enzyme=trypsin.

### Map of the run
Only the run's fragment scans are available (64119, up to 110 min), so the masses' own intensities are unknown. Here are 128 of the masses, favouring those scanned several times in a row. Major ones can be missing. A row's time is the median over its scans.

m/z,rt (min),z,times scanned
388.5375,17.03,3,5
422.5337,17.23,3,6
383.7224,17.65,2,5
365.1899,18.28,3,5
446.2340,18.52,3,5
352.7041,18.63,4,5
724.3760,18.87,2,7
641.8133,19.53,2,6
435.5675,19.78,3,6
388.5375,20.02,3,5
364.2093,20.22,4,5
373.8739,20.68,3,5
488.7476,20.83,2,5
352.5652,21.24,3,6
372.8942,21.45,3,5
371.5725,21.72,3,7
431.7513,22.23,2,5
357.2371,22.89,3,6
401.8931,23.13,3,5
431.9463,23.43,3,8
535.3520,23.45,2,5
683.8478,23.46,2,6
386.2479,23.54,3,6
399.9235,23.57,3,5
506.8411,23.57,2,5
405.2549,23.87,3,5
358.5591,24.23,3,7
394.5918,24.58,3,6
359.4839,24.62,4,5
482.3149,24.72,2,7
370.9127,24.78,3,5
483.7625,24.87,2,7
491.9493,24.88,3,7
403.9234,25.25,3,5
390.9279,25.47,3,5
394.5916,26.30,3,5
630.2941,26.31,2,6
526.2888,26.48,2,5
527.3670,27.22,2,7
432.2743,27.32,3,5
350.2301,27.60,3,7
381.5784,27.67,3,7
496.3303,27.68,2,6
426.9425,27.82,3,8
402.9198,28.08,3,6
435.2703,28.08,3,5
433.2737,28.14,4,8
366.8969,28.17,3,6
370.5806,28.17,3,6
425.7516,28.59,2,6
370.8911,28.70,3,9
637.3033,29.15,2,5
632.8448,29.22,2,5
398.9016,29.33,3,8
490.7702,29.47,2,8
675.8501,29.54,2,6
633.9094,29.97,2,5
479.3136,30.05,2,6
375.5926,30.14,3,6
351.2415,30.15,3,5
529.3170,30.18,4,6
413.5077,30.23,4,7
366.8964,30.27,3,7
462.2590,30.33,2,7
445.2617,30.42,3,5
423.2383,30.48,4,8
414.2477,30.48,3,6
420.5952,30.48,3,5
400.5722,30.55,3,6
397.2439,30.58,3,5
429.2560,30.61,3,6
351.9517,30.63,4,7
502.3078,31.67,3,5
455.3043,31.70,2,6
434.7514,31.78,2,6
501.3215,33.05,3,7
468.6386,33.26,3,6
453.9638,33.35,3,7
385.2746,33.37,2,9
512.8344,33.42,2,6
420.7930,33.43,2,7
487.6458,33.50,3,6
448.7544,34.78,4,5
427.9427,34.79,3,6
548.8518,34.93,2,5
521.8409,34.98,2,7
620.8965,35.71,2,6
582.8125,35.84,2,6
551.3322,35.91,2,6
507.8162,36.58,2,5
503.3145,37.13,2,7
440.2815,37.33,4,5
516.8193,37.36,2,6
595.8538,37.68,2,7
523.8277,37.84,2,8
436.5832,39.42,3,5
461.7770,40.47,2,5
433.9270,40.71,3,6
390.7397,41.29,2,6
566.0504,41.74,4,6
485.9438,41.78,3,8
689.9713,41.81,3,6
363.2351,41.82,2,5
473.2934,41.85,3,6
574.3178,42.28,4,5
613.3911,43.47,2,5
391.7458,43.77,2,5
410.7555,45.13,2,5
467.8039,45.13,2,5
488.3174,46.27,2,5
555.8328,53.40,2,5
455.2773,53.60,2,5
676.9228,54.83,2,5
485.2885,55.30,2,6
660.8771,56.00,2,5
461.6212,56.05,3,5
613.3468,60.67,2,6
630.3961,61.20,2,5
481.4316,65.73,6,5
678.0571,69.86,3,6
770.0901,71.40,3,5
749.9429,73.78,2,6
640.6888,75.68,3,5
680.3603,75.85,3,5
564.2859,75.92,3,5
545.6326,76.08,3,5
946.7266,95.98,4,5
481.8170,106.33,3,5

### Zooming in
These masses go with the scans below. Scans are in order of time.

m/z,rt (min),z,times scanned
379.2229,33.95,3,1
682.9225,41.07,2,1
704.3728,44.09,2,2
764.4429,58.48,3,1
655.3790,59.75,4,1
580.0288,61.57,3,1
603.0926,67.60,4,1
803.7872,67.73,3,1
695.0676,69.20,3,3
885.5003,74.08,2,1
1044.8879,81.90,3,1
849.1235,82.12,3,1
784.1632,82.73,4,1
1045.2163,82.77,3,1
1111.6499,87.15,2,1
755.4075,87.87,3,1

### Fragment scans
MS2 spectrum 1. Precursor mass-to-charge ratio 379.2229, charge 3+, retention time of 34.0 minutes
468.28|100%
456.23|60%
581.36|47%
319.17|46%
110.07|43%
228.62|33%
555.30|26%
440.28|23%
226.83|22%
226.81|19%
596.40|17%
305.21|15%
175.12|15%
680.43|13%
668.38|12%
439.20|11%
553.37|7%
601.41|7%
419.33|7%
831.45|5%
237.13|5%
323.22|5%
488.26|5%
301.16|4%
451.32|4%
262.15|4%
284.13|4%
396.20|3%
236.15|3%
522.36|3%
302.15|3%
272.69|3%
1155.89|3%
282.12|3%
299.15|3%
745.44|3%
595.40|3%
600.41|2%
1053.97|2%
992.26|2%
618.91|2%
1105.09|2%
ID: [TMTpro]-YIVHGSR (high, 99%)
Peak annotations:
110.07 → immonium H
175.12 → y1
228.62 → y4²⁺
237.13 → internal VH
262.15 → y2
282.12 → internal HGS
301.16 → y3-H2O
302.15 → y3-NH3
305.21 → tag ion
319.17 → y3
439.20 → y4-NH3
440.28 → a1
456.23 → y4
468.28 → b1
553.37 → a2
555.30 → y5
581.36 → b2
668.38 → y6
680.43 → b3

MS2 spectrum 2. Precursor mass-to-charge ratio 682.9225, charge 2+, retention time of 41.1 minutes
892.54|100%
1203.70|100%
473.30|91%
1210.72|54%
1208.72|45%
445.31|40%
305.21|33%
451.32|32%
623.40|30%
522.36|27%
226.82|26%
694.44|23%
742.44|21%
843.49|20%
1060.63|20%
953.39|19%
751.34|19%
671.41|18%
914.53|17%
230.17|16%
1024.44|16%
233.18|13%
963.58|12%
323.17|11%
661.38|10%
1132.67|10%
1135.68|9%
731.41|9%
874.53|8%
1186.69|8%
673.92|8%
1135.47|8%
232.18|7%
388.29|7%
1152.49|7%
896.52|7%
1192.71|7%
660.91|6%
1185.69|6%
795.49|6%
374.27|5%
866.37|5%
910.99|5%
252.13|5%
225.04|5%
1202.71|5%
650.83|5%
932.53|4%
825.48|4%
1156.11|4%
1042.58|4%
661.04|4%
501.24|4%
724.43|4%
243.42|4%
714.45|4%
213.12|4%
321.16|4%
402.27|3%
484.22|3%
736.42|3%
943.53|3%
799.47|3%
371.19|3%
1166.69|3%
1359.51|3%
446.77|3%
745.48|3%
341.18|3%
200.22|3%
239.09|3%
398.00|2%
ID: [TMTpro]-PAPTATAK[TMTpro] (fairly high, 90%); alternatively [TMTpro]-APAAVEAK[TMTpro] (very low, 5%)
Peak annotations, taking the likeliest candidate:
305.21 → tag ion
341.18 → internal APTA
374.27 → a1
402.27 → b1
445.31 → a2
446.77 → y6²⁺
451.32 → y1
473.30 → b2
522.36 → y2
623.40 → y3
671.41 → b4
673.92 → precursor-H2O²⁺
694.44 → y4
714.45 → a5
724.43 → b5-H2O
742.44 → b5
795.49 → y5
825.48 → b6-H2O
843.49 → b6
874.53 → y6-H2O
892.54 → y6
896.52 → b7-H2O
914.53 → b7
963.58 → y7

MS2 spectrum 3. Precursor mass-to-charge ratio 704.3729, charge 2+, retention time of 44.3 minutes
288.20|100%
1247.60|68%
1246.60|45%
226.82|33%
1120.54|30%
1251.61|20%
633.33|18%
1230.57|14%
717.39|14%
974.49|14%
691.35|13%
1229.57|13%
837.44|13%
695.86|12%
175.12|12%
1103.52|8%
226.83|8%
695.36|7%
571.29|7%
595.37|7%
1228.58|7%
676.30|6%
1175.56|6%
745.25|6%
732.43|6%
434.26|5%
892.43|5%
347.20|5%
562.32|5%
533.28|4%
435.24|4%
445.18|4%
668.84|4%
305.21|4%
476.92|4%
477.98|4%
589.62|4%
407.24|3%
ID: [TMTpro]-EQESNLDLR (high, 99%)
Peak annotations:
175.12 → y1
288.20 → y2
305.21 → tag ion
434.26 → b1
562.32 → b2
691.35 → b3
695.36 → precursor-H2O²⁺
695.86 → precursor-NH3²⁺
717.39 → y6
892.43 → b5
974.49 → y8
1103.52 → b7-NH3
1120.54 → b7

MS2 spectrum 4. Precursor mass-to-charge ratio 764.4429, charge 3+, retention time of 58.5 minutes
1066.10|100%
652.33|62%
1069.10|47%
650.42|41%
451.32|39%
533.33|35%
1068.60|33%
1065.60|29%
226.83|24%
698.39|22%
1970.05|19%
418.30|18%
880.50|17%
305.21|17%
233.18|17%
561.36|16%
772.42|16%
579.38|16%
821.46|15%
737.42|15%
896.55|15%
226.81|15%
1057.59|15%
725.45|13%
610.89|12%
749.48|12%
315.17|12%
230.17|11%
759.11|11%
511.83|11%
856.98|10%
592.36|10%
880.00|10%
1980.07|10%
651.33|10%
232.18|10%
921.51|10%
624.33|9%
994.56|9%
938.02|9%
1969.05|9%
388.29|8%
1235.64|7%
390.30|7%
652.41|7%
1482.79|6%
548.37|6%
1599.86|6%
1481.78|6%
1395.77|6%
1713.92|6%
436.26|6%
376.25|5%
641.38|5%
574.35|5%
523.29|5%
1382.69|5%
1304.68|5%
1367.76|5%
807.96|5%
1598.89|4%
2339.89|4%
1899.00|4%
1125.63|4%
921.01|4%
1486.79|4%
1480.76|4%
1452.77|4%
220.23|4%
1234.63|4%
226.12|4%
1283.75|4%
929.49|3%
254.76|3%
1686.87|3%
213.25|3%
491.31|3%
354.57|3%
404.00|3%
ID: [TMTpro]-LDSNGGK[TMTpro]DFVAQK[TMTpro] (high, 98%)
Peak annotations:
305.21 → tag ion
390.30 → a1
418.30 → b1
451.32 → y1
533.33 → b2
579.38 → y2
592.36 → a3
650.42 → y3
698.39 → b8²⁺
749.48 → y4
821.46 → b10²⁺
856.98 → b11²⁺
880.00 → y11²⁺
880.50 → y11²⁺ iso1
896.55 → y5
921.01 → b12²⁺
994.56 → y6-NH3
1395.77 → b8

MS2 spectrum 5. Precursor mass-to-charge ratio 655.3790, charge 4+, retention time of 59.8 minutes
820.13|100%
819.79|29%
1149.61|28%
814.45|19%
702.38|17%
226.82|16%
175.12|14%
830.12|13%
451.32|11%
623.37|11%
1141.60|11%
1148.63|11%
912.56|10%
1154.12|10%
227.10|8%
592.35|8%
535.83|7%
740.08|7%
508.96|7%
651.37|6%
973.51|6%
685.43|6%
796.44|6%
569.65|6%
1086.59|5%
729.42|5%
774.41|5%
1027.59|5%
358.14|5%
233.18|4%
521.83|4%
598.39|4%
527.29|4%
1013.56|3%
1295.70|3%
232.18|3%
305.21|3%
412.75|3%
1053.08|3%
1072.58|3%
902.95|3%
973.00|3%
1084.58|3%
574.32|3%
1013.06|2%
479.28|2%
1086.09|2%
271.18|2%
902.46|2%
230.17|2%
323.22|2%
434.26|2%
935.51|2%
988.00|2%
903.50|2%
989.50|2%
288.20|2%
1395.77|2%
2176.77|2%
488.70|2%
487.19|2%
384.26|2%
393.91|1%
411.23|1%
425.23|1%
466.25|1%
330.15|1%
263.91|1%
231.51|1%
ID: [TMTpro]-EK[TMTpro]GFHVERDQVGNILIR (high, 99%)
Peak annotations:
175.12 → y1
271.18 → y2-NH3
288.20 → y2
305.21 → tag ion
384.26 → y3-NH3
434.26 → b1
479.28 → b7³⁺
535.83 → b4²⁺
569.65 → b9³⁺
592.35 → y10²⁺
685.43 → y6
702.38 → b13³⁺
740.08 → b14³⁺
912.56 → y8
1027.59 → y9
1053.08 → b13²⁺
1295.70 → y11-NH3

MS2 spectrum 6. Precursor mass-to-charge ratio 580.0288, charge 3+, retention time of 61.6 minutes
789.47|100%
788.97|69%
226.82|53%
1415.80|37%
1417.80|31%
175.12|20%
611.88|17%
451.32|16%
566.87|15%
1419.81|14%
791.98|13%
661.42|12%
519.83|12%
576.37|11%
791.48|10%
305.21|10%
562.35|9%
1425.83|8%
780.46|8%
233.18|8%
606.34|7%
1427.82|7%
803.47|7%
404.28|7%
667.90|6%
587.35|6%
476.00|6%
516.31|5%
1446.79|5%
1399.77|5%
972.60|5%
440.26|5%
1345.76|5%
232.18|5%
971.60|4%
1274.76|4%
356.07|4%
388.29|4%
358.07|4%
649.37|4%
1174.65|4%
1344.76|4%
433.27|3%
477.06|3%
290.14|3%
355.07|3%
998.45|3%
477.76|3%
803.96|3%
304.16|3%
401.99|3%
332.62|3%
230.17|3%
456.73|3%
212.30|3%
ID: [TMTpro]-VSDK[TMTpro]IAVIER (high, 99%)
Peak annotations:
175.12 → y1
304.16 → y2
305.21 → tag ion
404.28 → b1
516.31 → y4
519.83 → b4²⁺
566.87 → y7²⁺
576.37 → b5²⁺
587.35 → y5
606.34 → b3
611.88 → b6²⁺
661.42 → b7²⁺
667.90 → y9²⁺

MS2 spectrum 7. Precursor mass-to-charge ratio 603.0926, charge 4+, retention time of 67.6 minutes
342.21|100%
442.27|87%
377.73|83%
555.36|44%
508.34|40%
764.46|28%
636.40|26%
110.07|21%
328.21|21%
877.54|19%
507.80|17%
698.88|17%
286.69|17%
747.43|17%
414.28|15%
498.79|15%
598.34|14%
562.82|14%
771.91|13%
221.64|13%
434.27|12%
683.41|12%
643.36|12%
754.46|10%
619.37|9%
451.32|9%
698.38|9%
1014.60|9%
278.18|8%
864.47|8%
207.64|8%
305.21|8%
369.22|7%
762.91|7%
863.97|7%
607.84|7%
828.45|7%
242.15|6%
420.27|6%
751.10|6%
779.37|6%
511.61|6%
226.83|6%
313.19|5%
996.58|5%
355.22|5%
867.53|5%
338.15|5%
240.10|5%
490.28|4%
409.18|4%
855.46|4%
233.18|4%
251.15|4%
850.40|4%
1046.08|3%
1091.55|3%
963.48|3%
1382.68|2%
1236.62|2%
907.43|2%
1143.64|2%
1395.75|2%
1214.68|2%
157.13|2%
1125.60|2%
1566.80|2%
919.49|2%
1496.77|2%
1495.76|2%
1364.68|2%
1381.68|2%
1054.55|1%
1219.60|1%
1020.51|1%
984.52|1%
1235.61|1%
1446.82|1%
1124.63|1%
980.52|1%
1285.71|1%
ID: [TMTpro]-HLQALEQAAEHLQQGK[TMTpro] (high, 99%)
Peak annotations:
110.07 → immonium H
221.64 → b1²⁺
242.15 → internal LQ
251.15 → internal HL
278.18 → b2²⁺
305.21 → tag ion
313.19 → internal LQA
338.15 → internal AEH
342.21 → b3²⁺
369.22 → b4-NH3²⁺
377.73 → b4²⁺
409.18 → internal AAEH
414.28 → a1
434.27 → b5²⁺
442.27 → b1
451.32 → y1
490.28 → b6-NH3²⁺
498.79 → b6²⁺
507.80 → y6²⁺
508.34 → y2
511.61 → b11³⁺
555.36 → b2
562.82 → b7²⁺
598.34 → b8²⁺
607.84 → y8²⁺
619.37 → y3-NH3
636.40 → y3
643.36 → y9²⁺
683.41 → b3
698.38 → b10²⁺
698.88 → y10-NH3²⁺
747.43 → y4-NH3
754.46 → b4
762.91 → y11-H2O²⁺
764.46 → y4
771.91 → y11²⁺
828.45 → y12²⁺
855.46 → y13-NH3²⁺
863.97 → y13²⁺
864.47 → y13²⁺ iso1
867.53 → b5
877.54 → y5
919.49 → y14-NH3²⁺
996.58 → b6
1014.60 → y6
1124.63 → b7
1143.64 → y7
1214.68 → y8
1285.71 → y9
1395.75 → b10

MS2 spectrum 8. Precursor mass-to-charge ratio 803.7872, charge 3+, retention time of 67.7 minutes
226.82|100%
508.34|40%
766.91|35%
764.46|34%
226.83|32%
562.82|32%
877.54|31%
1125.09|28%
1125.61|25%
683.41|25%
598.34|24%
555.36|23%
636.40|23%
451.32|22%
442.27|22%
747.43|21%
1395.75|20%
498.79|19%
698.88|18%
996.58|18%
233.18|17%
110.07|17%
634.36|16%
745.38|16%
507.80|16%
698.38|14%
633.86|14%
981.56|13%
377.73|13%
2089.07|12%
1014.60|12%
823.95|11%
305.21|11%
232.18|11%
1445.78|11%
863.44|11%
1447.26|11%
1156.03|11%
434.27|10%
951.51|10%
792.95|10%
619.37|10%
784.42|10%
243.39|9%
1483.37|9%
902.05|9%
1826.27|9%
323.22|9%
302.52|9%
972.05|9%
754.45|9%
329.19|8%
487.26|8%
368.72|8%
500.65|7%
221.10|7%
Same neutral mass as scan 7, in a different charge state and at about the same time. Recurring here: that scan's b10²⁺, y1, y2, y3, y4, y5, y6 and y6²⁺.
ID: [TMTpro]-HLQALEQAAEHLQQGK[TMTpro] (high, 99%)
Peak annotations:
110.07 → immonium H
305.21 → tag ion
377.73 → b4²⁺
434.27 → b5²⁺
442.27 → b1
451.32 → y1
498.79 → b6²⁺
507.80 → y6²⁺
508.34 → y2
555.36 → b2
562.82 → b7²⁺
598.34 → b8²⁺
619.37 → y3-NH3
633.86 → b9²⁺
634.36 → y9-H2O²⁺
636.40 → y3
683.41 → b3
698.38 → b10²⁺
698.88 → y10-NH3²⁺
747.43 → y4-NH3
754.45 → b4
764.46 → y4
766.91 → b11²⁺
877.54 → y5
951.51 → b14²⁺
996.58 → b6
1014.60 → y6
1395.75 → b10

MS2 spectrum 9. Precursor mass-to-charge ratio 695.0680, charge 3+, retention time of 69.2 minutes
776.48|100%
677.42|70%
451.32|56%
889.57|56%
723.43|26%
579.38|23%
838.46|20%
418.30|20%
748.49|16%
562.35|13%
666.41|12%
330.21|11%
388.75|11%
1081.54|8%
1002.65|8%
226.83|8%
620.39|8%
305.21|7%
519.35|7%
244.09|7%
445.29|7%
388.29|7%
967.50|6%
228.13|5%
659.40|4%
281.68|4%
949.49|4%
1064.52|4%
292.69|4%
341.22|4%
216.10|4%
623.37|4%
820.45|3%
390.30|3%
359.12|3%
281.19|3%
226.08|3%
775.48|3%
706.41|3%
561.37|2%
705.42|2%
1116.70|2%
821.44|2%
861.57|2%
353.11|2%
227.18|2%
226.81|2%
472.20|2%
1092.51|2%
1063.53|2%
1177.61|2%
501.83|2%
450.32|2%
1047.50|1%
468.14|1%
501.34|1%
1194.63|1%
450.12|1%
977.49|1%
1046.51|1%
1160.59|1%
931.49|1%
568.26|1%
ID: [TMTpro]-ITTGVLLNEDGSQK[TMTpro] (high, 99%)
Peak annotations:
216.10 → internal SQ
226.08 → internal NE-H2O
227.18 → internal LL
228.13 → internal LN
244.09 → internal NE
281.68 → y2-NH3²⁺
305.21 → tag ion
341.22 → internal LLN
359.12 → internal NED
390.30 → a1
418.30 → b1
451.32 → y1
472.20 → internal LNED
501.34 → b2-H2O
519.35 → b2
561.37 → y2-H2O
562.35 → y2-NH3
579.38 → y2
620.39 → b3
659.40 → b4-H2O
666.41 → y3
677.42 → b4
705.42 → y4-H2O
706.41 → y4-NH3
723.43 → y4
748.49 → a5
776.48 → b5
820.45 → y5-H2O
821.44 → y5-NH3
838.46 → y5
861.57 → a6
889.57 → b6
949.49 → y6-H2O
967.50 → y6
1002.65 → b7
1063.53 → y7-H2O
1064.52 → y7-NH3
1081.54 → y7
1116.70 → b8
1177.61 → y8-NH3
1194.63 → y8

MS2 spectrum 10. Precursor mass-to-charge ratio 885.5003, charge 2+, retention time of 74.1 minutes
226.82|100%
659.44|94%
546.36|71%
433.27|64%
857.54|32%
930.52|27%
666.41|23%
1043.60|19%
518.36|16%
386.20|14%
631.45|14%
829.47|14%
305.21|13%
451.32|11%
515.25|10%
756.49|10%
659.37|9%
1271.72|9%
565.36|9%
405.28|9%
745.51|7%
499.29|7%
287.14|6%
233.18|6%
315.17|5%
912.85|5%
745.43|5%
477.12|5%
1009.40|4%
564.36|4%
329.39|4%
ID: VSQALDILTYTNK[TMTpro] (high, 99%)
Peak annotations:
287.14 → internal SQA
305.21 → tag ion
315.17 → b3
386.20 → b4
451.32 → y1
499.29 → b5
565.36 → y2
666.41 → y3
829.47 → y4
930.52 → y5
1043.60 → y6
1271.72 → y8

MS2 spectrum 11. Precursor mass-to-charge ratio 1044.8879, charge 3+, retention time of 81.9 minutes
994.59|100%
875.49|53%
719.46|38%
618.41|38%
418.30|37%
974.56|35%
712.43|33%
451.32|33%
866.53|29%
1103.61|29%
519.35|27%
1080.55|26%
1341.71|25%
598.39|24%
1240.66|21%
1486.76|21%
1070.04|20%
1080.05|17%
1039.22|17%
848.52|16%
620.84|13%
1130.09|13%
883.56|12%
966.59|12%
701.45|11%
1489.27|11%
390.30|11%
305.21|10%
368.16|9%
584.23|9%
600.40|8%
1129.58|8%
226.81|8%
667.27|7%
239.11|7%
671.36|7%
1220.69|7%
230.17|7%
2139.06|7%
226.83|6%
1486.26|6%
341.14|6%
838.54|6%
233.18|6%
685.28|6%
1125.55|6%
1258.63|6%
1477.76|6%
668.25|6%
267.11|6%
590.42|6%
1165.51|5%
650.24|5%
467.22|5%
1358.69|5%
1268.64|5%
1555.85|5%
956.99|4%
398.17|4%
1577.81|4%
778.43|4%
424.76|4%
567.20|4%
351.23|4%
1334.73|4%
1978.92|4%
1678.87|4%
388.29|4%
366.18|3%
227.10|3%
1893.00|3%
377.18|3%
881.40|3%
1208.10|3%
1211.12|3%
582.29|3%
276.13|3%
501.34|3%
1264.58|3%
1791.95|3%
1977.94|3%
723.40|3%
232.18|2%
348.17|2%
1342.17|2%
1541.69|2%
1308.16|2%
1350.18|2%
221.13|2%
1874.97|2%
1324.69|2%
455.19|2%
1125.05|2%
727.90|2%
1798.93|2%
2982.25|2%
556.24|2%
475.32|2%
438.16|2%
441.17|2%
ID: [TMTpro]-LTVTFQPENGGETITHEVYNFK[TMTpro] (high, 99%)
Peak annotations:
227.10 → internal PE
239.11 → internal TH
267.11 → internal HE
276.13 → internal FQ
305.21 → tag ion
341.14 → internal PEN
348.17 → internal HEV-H2O
366.18 → internal HEV
368.16 → internal THE
377.18 → internal TFQ
390.30 → a1
398.17 → internal PENG
418.30 → b1
451.32 → y1
455.19 → internal PENGG
467.22 → internal THEV
501.34 → b2-H2O
519.35 → b2
584.23 → internal PENGGE
590.42 → a3
598.39 → y2
600.40 → b3-H2O
618.41 → b3
620.84 → y7²⁺
671.36 → y8²⁺
701.45 → b4-H2O
712.43 → y3
719.46 → b4
727.90 → y9²⁺
778.43 → y10²⁺
838.54 → a5
848.52 → b5-H2O
866.53 → b5
875.49 → y4
956.99 → y14²⁺
966.59 → a6
974.56 → y5
994.59 → b6
1039.22 → precursor-NH3³⁺
1070.04 → y16²⁺
1080.05 → b17²⁺
1080.55 → b17²⁺ iso1
1103.61 → y6
1125.05 → y17-H2O²⁺
1125.55 → y17-NH3²⁺
1129.58 → b18²⁺
1130.09 → b18²⁺ iso1
1211.12 → b19²⁺
1220.69 → b8
1240.66 → y7
1324.69 → y8-NH3
1334.73 → b9
1341.71 → y8
1555.85 → y10
1577.81 → b12
1678.87 → b13
1791.95 → b14
1798.93 → y13
1874.97 → b15-H2O
1893.00 → b15
2139.06 → y16

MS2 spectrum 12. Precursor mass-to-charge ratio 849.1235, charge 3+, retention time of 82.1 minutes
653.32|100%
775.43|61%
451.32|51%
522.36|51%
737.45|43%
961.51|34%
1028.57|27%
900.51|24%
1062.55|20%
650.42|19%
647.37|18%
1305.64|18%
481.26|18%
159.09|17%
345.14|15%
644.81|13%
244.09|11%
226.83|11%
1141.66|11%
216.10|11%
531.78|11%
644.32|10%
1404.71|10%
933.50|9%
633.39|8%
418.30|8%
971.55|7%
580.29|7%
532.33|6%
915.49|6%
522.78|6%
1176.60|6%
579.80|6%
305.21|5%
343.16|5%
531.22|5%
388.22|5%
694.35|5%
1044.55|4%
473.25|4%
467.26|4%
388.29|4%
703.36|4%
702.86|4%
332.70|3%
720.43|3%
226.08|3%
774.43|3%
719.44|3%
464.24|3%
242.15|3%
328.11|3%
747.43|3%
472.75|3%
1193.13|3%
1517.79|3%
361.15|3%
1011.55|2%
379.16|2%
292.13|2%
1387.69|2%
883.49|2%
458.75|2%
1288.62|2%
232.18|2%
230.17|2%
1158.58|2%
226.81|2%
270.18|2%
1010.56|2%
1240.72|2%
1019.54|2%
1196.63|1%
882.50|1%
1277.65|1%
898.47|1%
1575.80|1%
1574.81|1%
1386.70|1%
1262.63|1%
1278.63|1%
ID: [TMTpro]-LNDQWTNEVIGAYSQAK[TMTpro] (high, 99%)
Peak annotations:
159.09 → immonium W
216.10 → internal TN
242.15 → internal IGA
244.09 → internal DQ
270.18 → internal VIG
292.13 → internal GAY
305.21 → tag ion
343.16 → internal NEV
345.14 → internal TNE
361.15 → internal YSQ-H2O
379.16 → internal YSQ
418.30 → b1
451.32 → y1
522.36 → y2
531.22 → internal DQWT
633.39 → y3-NH3
647.37 → b3
650.42 → y3
719.44 → y4-H2O
720.43 → y4-NH3
737.45 → y4
747.43 → a4
775.43 → b4
882.50 → y5-H2O
883.49 → y5-NH3
900.51 → y5
961.51 → b5
971.55 → y6
1010.56 → y7-H2O
1011.55 → y7-NH3
1028.57 → y7
1044.55 → b6-H2O
1062.55 → b6
1141.66 → y8
1158.58 → b7-H2O
1176.60 → b7
1240.72 → y9
1277.65 → a8
1288.62 → b8-NH3
1305.64 → b8
1386.70 → b9-H2O
1387.69 → b9-NH3
1404.71 → b9
1517.79 → b10
1574.81 → b11
1575.80 → b11 iso1

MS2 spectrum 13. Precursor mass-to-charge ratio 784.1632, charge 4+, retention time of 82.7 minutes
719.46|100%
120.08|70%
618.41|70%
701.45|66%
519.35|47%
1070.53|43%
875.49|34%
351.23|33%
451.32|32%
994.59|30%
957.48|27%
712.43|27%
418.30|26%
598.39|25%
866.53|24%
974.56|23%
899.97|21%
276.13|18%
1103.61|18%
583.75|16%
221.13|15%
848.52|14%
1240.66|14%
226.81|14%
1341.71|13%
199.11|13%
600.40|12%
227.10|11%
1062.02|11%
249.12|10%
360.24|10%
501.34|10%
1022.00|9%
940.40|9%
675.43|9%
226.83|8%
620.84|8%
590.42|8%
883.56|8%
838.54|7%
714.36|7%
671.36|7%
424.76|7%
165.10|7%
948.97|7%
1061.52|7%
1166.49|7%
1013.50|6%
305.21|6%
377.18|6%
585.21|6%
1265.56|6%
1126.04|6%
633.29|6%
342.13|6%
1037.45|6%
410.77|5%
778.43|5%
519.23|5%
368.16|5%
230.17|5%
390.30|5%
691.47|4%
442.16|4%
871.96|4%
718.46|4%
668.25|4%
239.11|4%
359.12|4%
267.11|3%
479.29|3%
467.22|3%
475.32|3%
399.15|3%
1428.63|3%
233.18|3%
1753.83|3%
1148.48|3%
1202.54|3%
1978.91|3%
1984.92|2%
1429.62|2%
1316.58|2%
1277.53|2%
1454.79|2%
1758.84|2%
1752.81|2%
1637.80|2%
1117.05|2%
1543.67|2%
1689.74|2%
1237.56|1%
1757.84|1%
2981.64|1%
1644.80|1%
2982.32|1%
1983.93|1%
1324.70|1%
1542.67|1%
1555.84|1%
Against scan 11, the neutral mass is about 0.98 Da heavier. Shared peaks include that scan's y5, y6, y7, y7²⁺, y8, y8²⁺, y10 and y10²⁺. Moved by the same mass, divided by the ion's charge: that scan's y14²⁺ to 957.48, y16²⁺ to 1070.53.
ID: [TMTpro]-LTVTFQPEN[Deamidated]GGETITHEVYNFK[TMTpro] (high, 98%)
Peak annotations:
120.08 → immonium F
199.11 → internal PE-CO
221.13 → internal TF-CO
227.10 → internal PE
239.11 → internal TH
249.12 → internal TF
267.11 → internal HE
276.13 → internal FQ
305.21 → tag ion
342.13 → internal PEN[Deamidated]
359.12 → internal EN[Deamidated]GG
368.16 → internal THE
377.18 → internal TFQ
390.30 → a1
399.15 → internal PEN[Deamidated]G
418.30 → b1
451.32 → y1
467.22 → internal THEV
501.34 → b2-H2O
519.35 → b2
585.21 → internal PEN[Deamidated]GGE
590.42 → a3
598.39 → y2
600.40 → b3-H2O
618.41 → b3
620.84 → y7²⁺
671.36 → y8²⁺
691.47 → a4
701.45 → b4-H2O
712.43 → y3
719.46 → b4
778.43 → y10²⁺
838.54 → a5
848.52 → b5-H2O
866.53 → b5
875.49 → y4
899.97 → y13²⁺
948.97 → y14-NH3²⁺
957.48 → y14²⁺
974.56 → y5
994.59 → b6
1013.50 → y15-NH3²⁺
1022.00 → y15²⁺
1061.52 → y16-H2O²⁺
1062.02 → y16-NH3²⁺
1070.53 → y16²⁺
1103.61 → y6
1126.04 → y17-NH3²⁺
1240.66 → y7
1324.70 → y8-NH3
1341.71 → y8
1454.79 → y9
1555.84 → y10

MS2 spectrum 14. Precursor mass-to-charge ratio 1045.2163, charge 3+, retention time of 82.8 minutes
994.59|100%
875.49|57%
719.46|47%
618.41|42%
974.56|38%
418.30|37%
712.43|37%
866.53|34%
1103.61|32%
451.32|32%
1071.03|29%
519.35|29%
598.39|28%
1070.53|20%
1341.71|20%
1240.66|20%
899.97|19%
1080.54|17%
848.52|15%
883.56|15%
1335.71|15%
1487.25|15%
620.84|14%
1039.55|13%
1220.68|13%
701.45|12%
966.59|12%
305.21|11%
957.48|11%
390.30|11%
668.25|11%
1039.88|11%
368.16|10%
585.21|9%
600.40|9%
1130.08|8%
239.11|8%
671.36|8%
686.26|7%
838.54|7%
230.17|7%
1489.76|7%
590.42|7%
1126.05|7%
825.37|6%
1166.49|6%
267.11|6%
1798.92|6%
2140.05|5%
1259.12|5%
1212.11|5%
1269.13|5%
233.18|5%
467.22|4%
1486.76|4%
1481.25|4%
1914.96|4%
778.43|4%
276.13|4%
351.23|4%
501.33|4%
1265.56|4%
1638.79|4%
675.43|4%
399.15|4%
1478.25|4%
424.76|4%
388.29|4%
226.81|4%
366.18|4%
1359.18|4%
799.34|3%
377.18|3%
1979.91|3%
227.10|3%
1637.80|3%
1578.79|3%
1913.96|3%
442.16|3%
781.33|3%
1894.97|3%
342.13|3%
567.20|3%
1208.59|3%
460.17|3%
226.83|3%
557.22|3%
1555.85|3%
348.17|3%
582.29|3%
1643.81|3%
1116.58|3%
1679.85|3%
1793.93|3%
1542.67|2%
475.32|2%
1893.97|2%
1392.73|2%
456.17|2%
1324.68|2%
The same neutral mass as scan 13, at another charge and at about the same time. Recurring here: that scan's y7²⁺, y8, y8²⁺, y10, y10²⁺, y13²⁺, y14²⁺ and y16²⁺.
ID: [TMTpro]-LTVTFQPEN[Deamidated]GGETITHEVYNFK[TMTpro] (high, 99%)
Peak annotations:
227.10 → internal PE
239.11 → internal TH
267.11 → internal HE
276.13 → internal FQ
305.21 → tag ion
342.13 → internal PEN[Deamidated]
348.17 → internal HEV-H2O
366.18 → internal HEV
368.16 → internal THE
377.18 → internal TFQ
390.30 → a1
399.15 → internal PEN[Deamidated]G
418.30 → b1
451.32 → y1
456.17 → internal PEN[Deamidated]GG
467.22 → internal THEV
501.33 → b2-H2O
519.35 → b2
585.21 → internal PEN[Deamidated]GGE
590.42 → a3
598.39 → y2
600.40 → b3-H2O
618.41 → b3
620.84 → y7²⁺
671.36 → y8²⁺
701.45 → b4-H2O
712.43 → y3
719.46 → b4
778.43 → y10²⁺
838.54 → a5
848.52 → b5-H2O
866.53 → b5
875.49 → y4
899.97 → y13²⁺
957.48 → y14²⁺
966.59 → a6
974.56 → y5
994.59 → b6
1070.53 → y16²⁺
1071.03 → y16²⁺ iso1
1080.54 → b17²⁺
1103.61 → y6
1126.05 → y17-NH3²⁺
1130.08 → b18²⁺
1220.68 → b8
1240.66 → y7
1324.68 → y8-NH3
1335.71 → b9
1341.71 → y8
1392.73 → b10
1555.85 → y10
1578.79 → b12
1679.85 → b13
1798.92 → y13
1893.97 → b15
1894.97 → b15 iso1
1913.96 → y14
1914.96 → y14 iso1
2140.05 → y16

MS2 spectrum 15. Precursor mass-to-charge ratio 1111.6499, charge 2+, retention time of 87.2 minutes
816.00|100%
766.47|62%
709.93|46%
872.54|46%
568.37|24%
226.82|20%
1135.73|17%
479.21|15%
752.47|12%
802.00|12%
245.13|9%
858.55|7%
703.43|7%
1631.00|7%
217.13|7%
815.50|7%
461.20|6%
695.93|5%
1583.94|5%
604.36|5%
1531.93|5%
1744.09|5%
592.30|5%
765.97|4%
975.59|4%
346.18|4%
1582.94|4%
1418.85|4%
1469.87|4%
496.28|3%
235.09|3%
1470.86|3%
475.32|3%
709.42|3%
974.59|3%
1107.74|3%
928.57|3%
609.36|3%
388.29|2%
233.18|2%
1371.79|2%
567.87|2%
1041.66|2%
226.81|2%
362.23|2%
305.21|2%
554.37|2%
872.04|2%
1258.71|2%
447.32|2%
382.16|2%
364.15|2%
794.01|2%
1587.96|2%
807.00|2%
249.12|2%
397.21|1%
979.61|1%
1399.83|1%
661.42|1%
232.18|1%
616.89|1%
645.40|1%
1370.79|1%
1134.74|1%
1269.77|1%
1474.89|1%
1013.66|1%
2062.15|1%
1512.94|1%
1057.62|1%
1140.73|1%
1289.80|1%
ID: [TMTpro]-GIEVK[TMTpro]PGEIVIPFTD (high, 99%)
Peak annotations:
217.13 → internal PF-CO
235.09 → y2
245.13 → internal PF
249.12 → internal FT
305.21 → tag ion
346.18 → internal PFT
362.23 → b1
364.15 → y3-H2O
382.16 → y3
397.21 → internal PGEI
447.32 → a2
461.20 → y4-H2O
475.32 → b2
479.21 → y4
496.28 → internal PGEIV
592.30 → y5
604.36 → b3
609.36 → internal PGEIVI
645.40 → b7²⁺
661.42 → internal EVK[TMTpro]
703.43 → b4
709.93 → b8²⁺
766.47 → b9²⁺
807.00 → b10-H2O²⁺
816.00 → b10²⁺
872.54 → b11²⁺
1107.74 → a5
1135.73 → b5
1289.80 → b7
1418.85 → b8
1531.93 → b9
1631.00 → b10
1744.09 → b11

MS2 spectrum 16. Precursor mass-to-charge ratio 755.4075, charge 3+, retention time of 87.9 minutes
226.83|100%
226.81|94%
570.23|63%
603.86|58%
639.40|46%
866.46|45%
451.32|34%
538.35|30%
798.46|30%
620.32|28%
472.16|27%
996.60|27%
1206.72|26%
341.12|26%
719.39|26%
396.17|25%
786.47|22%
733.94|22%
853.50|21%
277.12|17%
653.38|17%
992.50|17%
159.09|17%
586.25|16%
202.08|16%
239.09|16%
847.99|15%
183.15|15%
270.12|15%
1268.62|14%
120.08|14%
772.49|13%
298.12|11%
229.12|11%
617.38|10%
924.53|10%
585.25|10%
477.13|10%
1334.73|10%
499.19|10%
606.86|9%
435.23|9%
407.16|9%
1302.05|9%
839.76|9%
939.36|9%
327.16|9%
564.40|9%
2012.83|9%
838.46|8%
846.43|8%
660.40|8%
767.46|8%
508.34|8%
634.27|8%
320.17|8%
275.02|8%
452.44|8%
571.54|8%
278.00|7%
ID: [TMTpro]-EADVFWSEPLFTSK[TMTpro] (high, 99%)
Peak annotations:
120.08 → immonium F
159.09 → immonium W
451.32 → y1
538.35 → y2
620.32 → b3
639.40 → y3
719.39 → b4
786.47 → y4
838.46 → a5
866.46 → b5
996.60 → y6
1268.62 → b8

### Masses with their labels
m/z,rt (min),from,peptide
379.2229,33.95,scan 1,[TMTpro]-YIVHGSR
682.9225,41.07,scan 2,[TMTpro]-PAPTATAK[TMTpro]
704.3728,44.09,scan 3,[TMTpro]-EQESNLDLR
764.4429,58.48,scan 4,[TMTpro]-LDSNGGK[TMTpro]DFVAQK[TMTpro]
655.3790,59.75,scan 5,[TMTpro]-EK[TMTpro]GFHVERDQVGNILIR
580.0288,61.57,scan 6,[TMTpro]-VSDK[TMTpro]IAVIER
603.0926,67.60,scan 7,[TMTpro]-HLQALEQAAEHLQQGK[TMTpro]
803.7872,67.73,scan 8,[TMTpro]-HLQALEQAAEHLQQGK[TMTpro]
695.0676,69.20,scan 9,[TMTpro]-ITTGVLLNEDGSQK[TMTpro]
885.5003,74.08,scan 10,VSQALDILTYTNK[TMTpro]
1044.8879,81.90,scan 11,[TMTpro]-LTVTFQPENGGETITHEVYNFK[TMTpro]
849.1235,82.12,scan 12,[TMTpro]-LNDQWTNEVIGAYSQAK[TMTpro]
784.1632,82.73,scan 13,[TMTpro]-LTVTFQPEN[Deamidated]GGETITHEVYNFK[TMTpro]
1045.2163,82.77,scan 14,[TMTpro]-LTVTFQPEN[Deamidated]GGETITHEVYNFK[TMTpro]
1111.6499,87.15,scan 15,[TMTpro]-GIEVK[TMTpro]PGEIVIPFTD
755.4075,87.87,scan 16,[TMTpro]-EADVFWSEPLFTSK[TMTpro]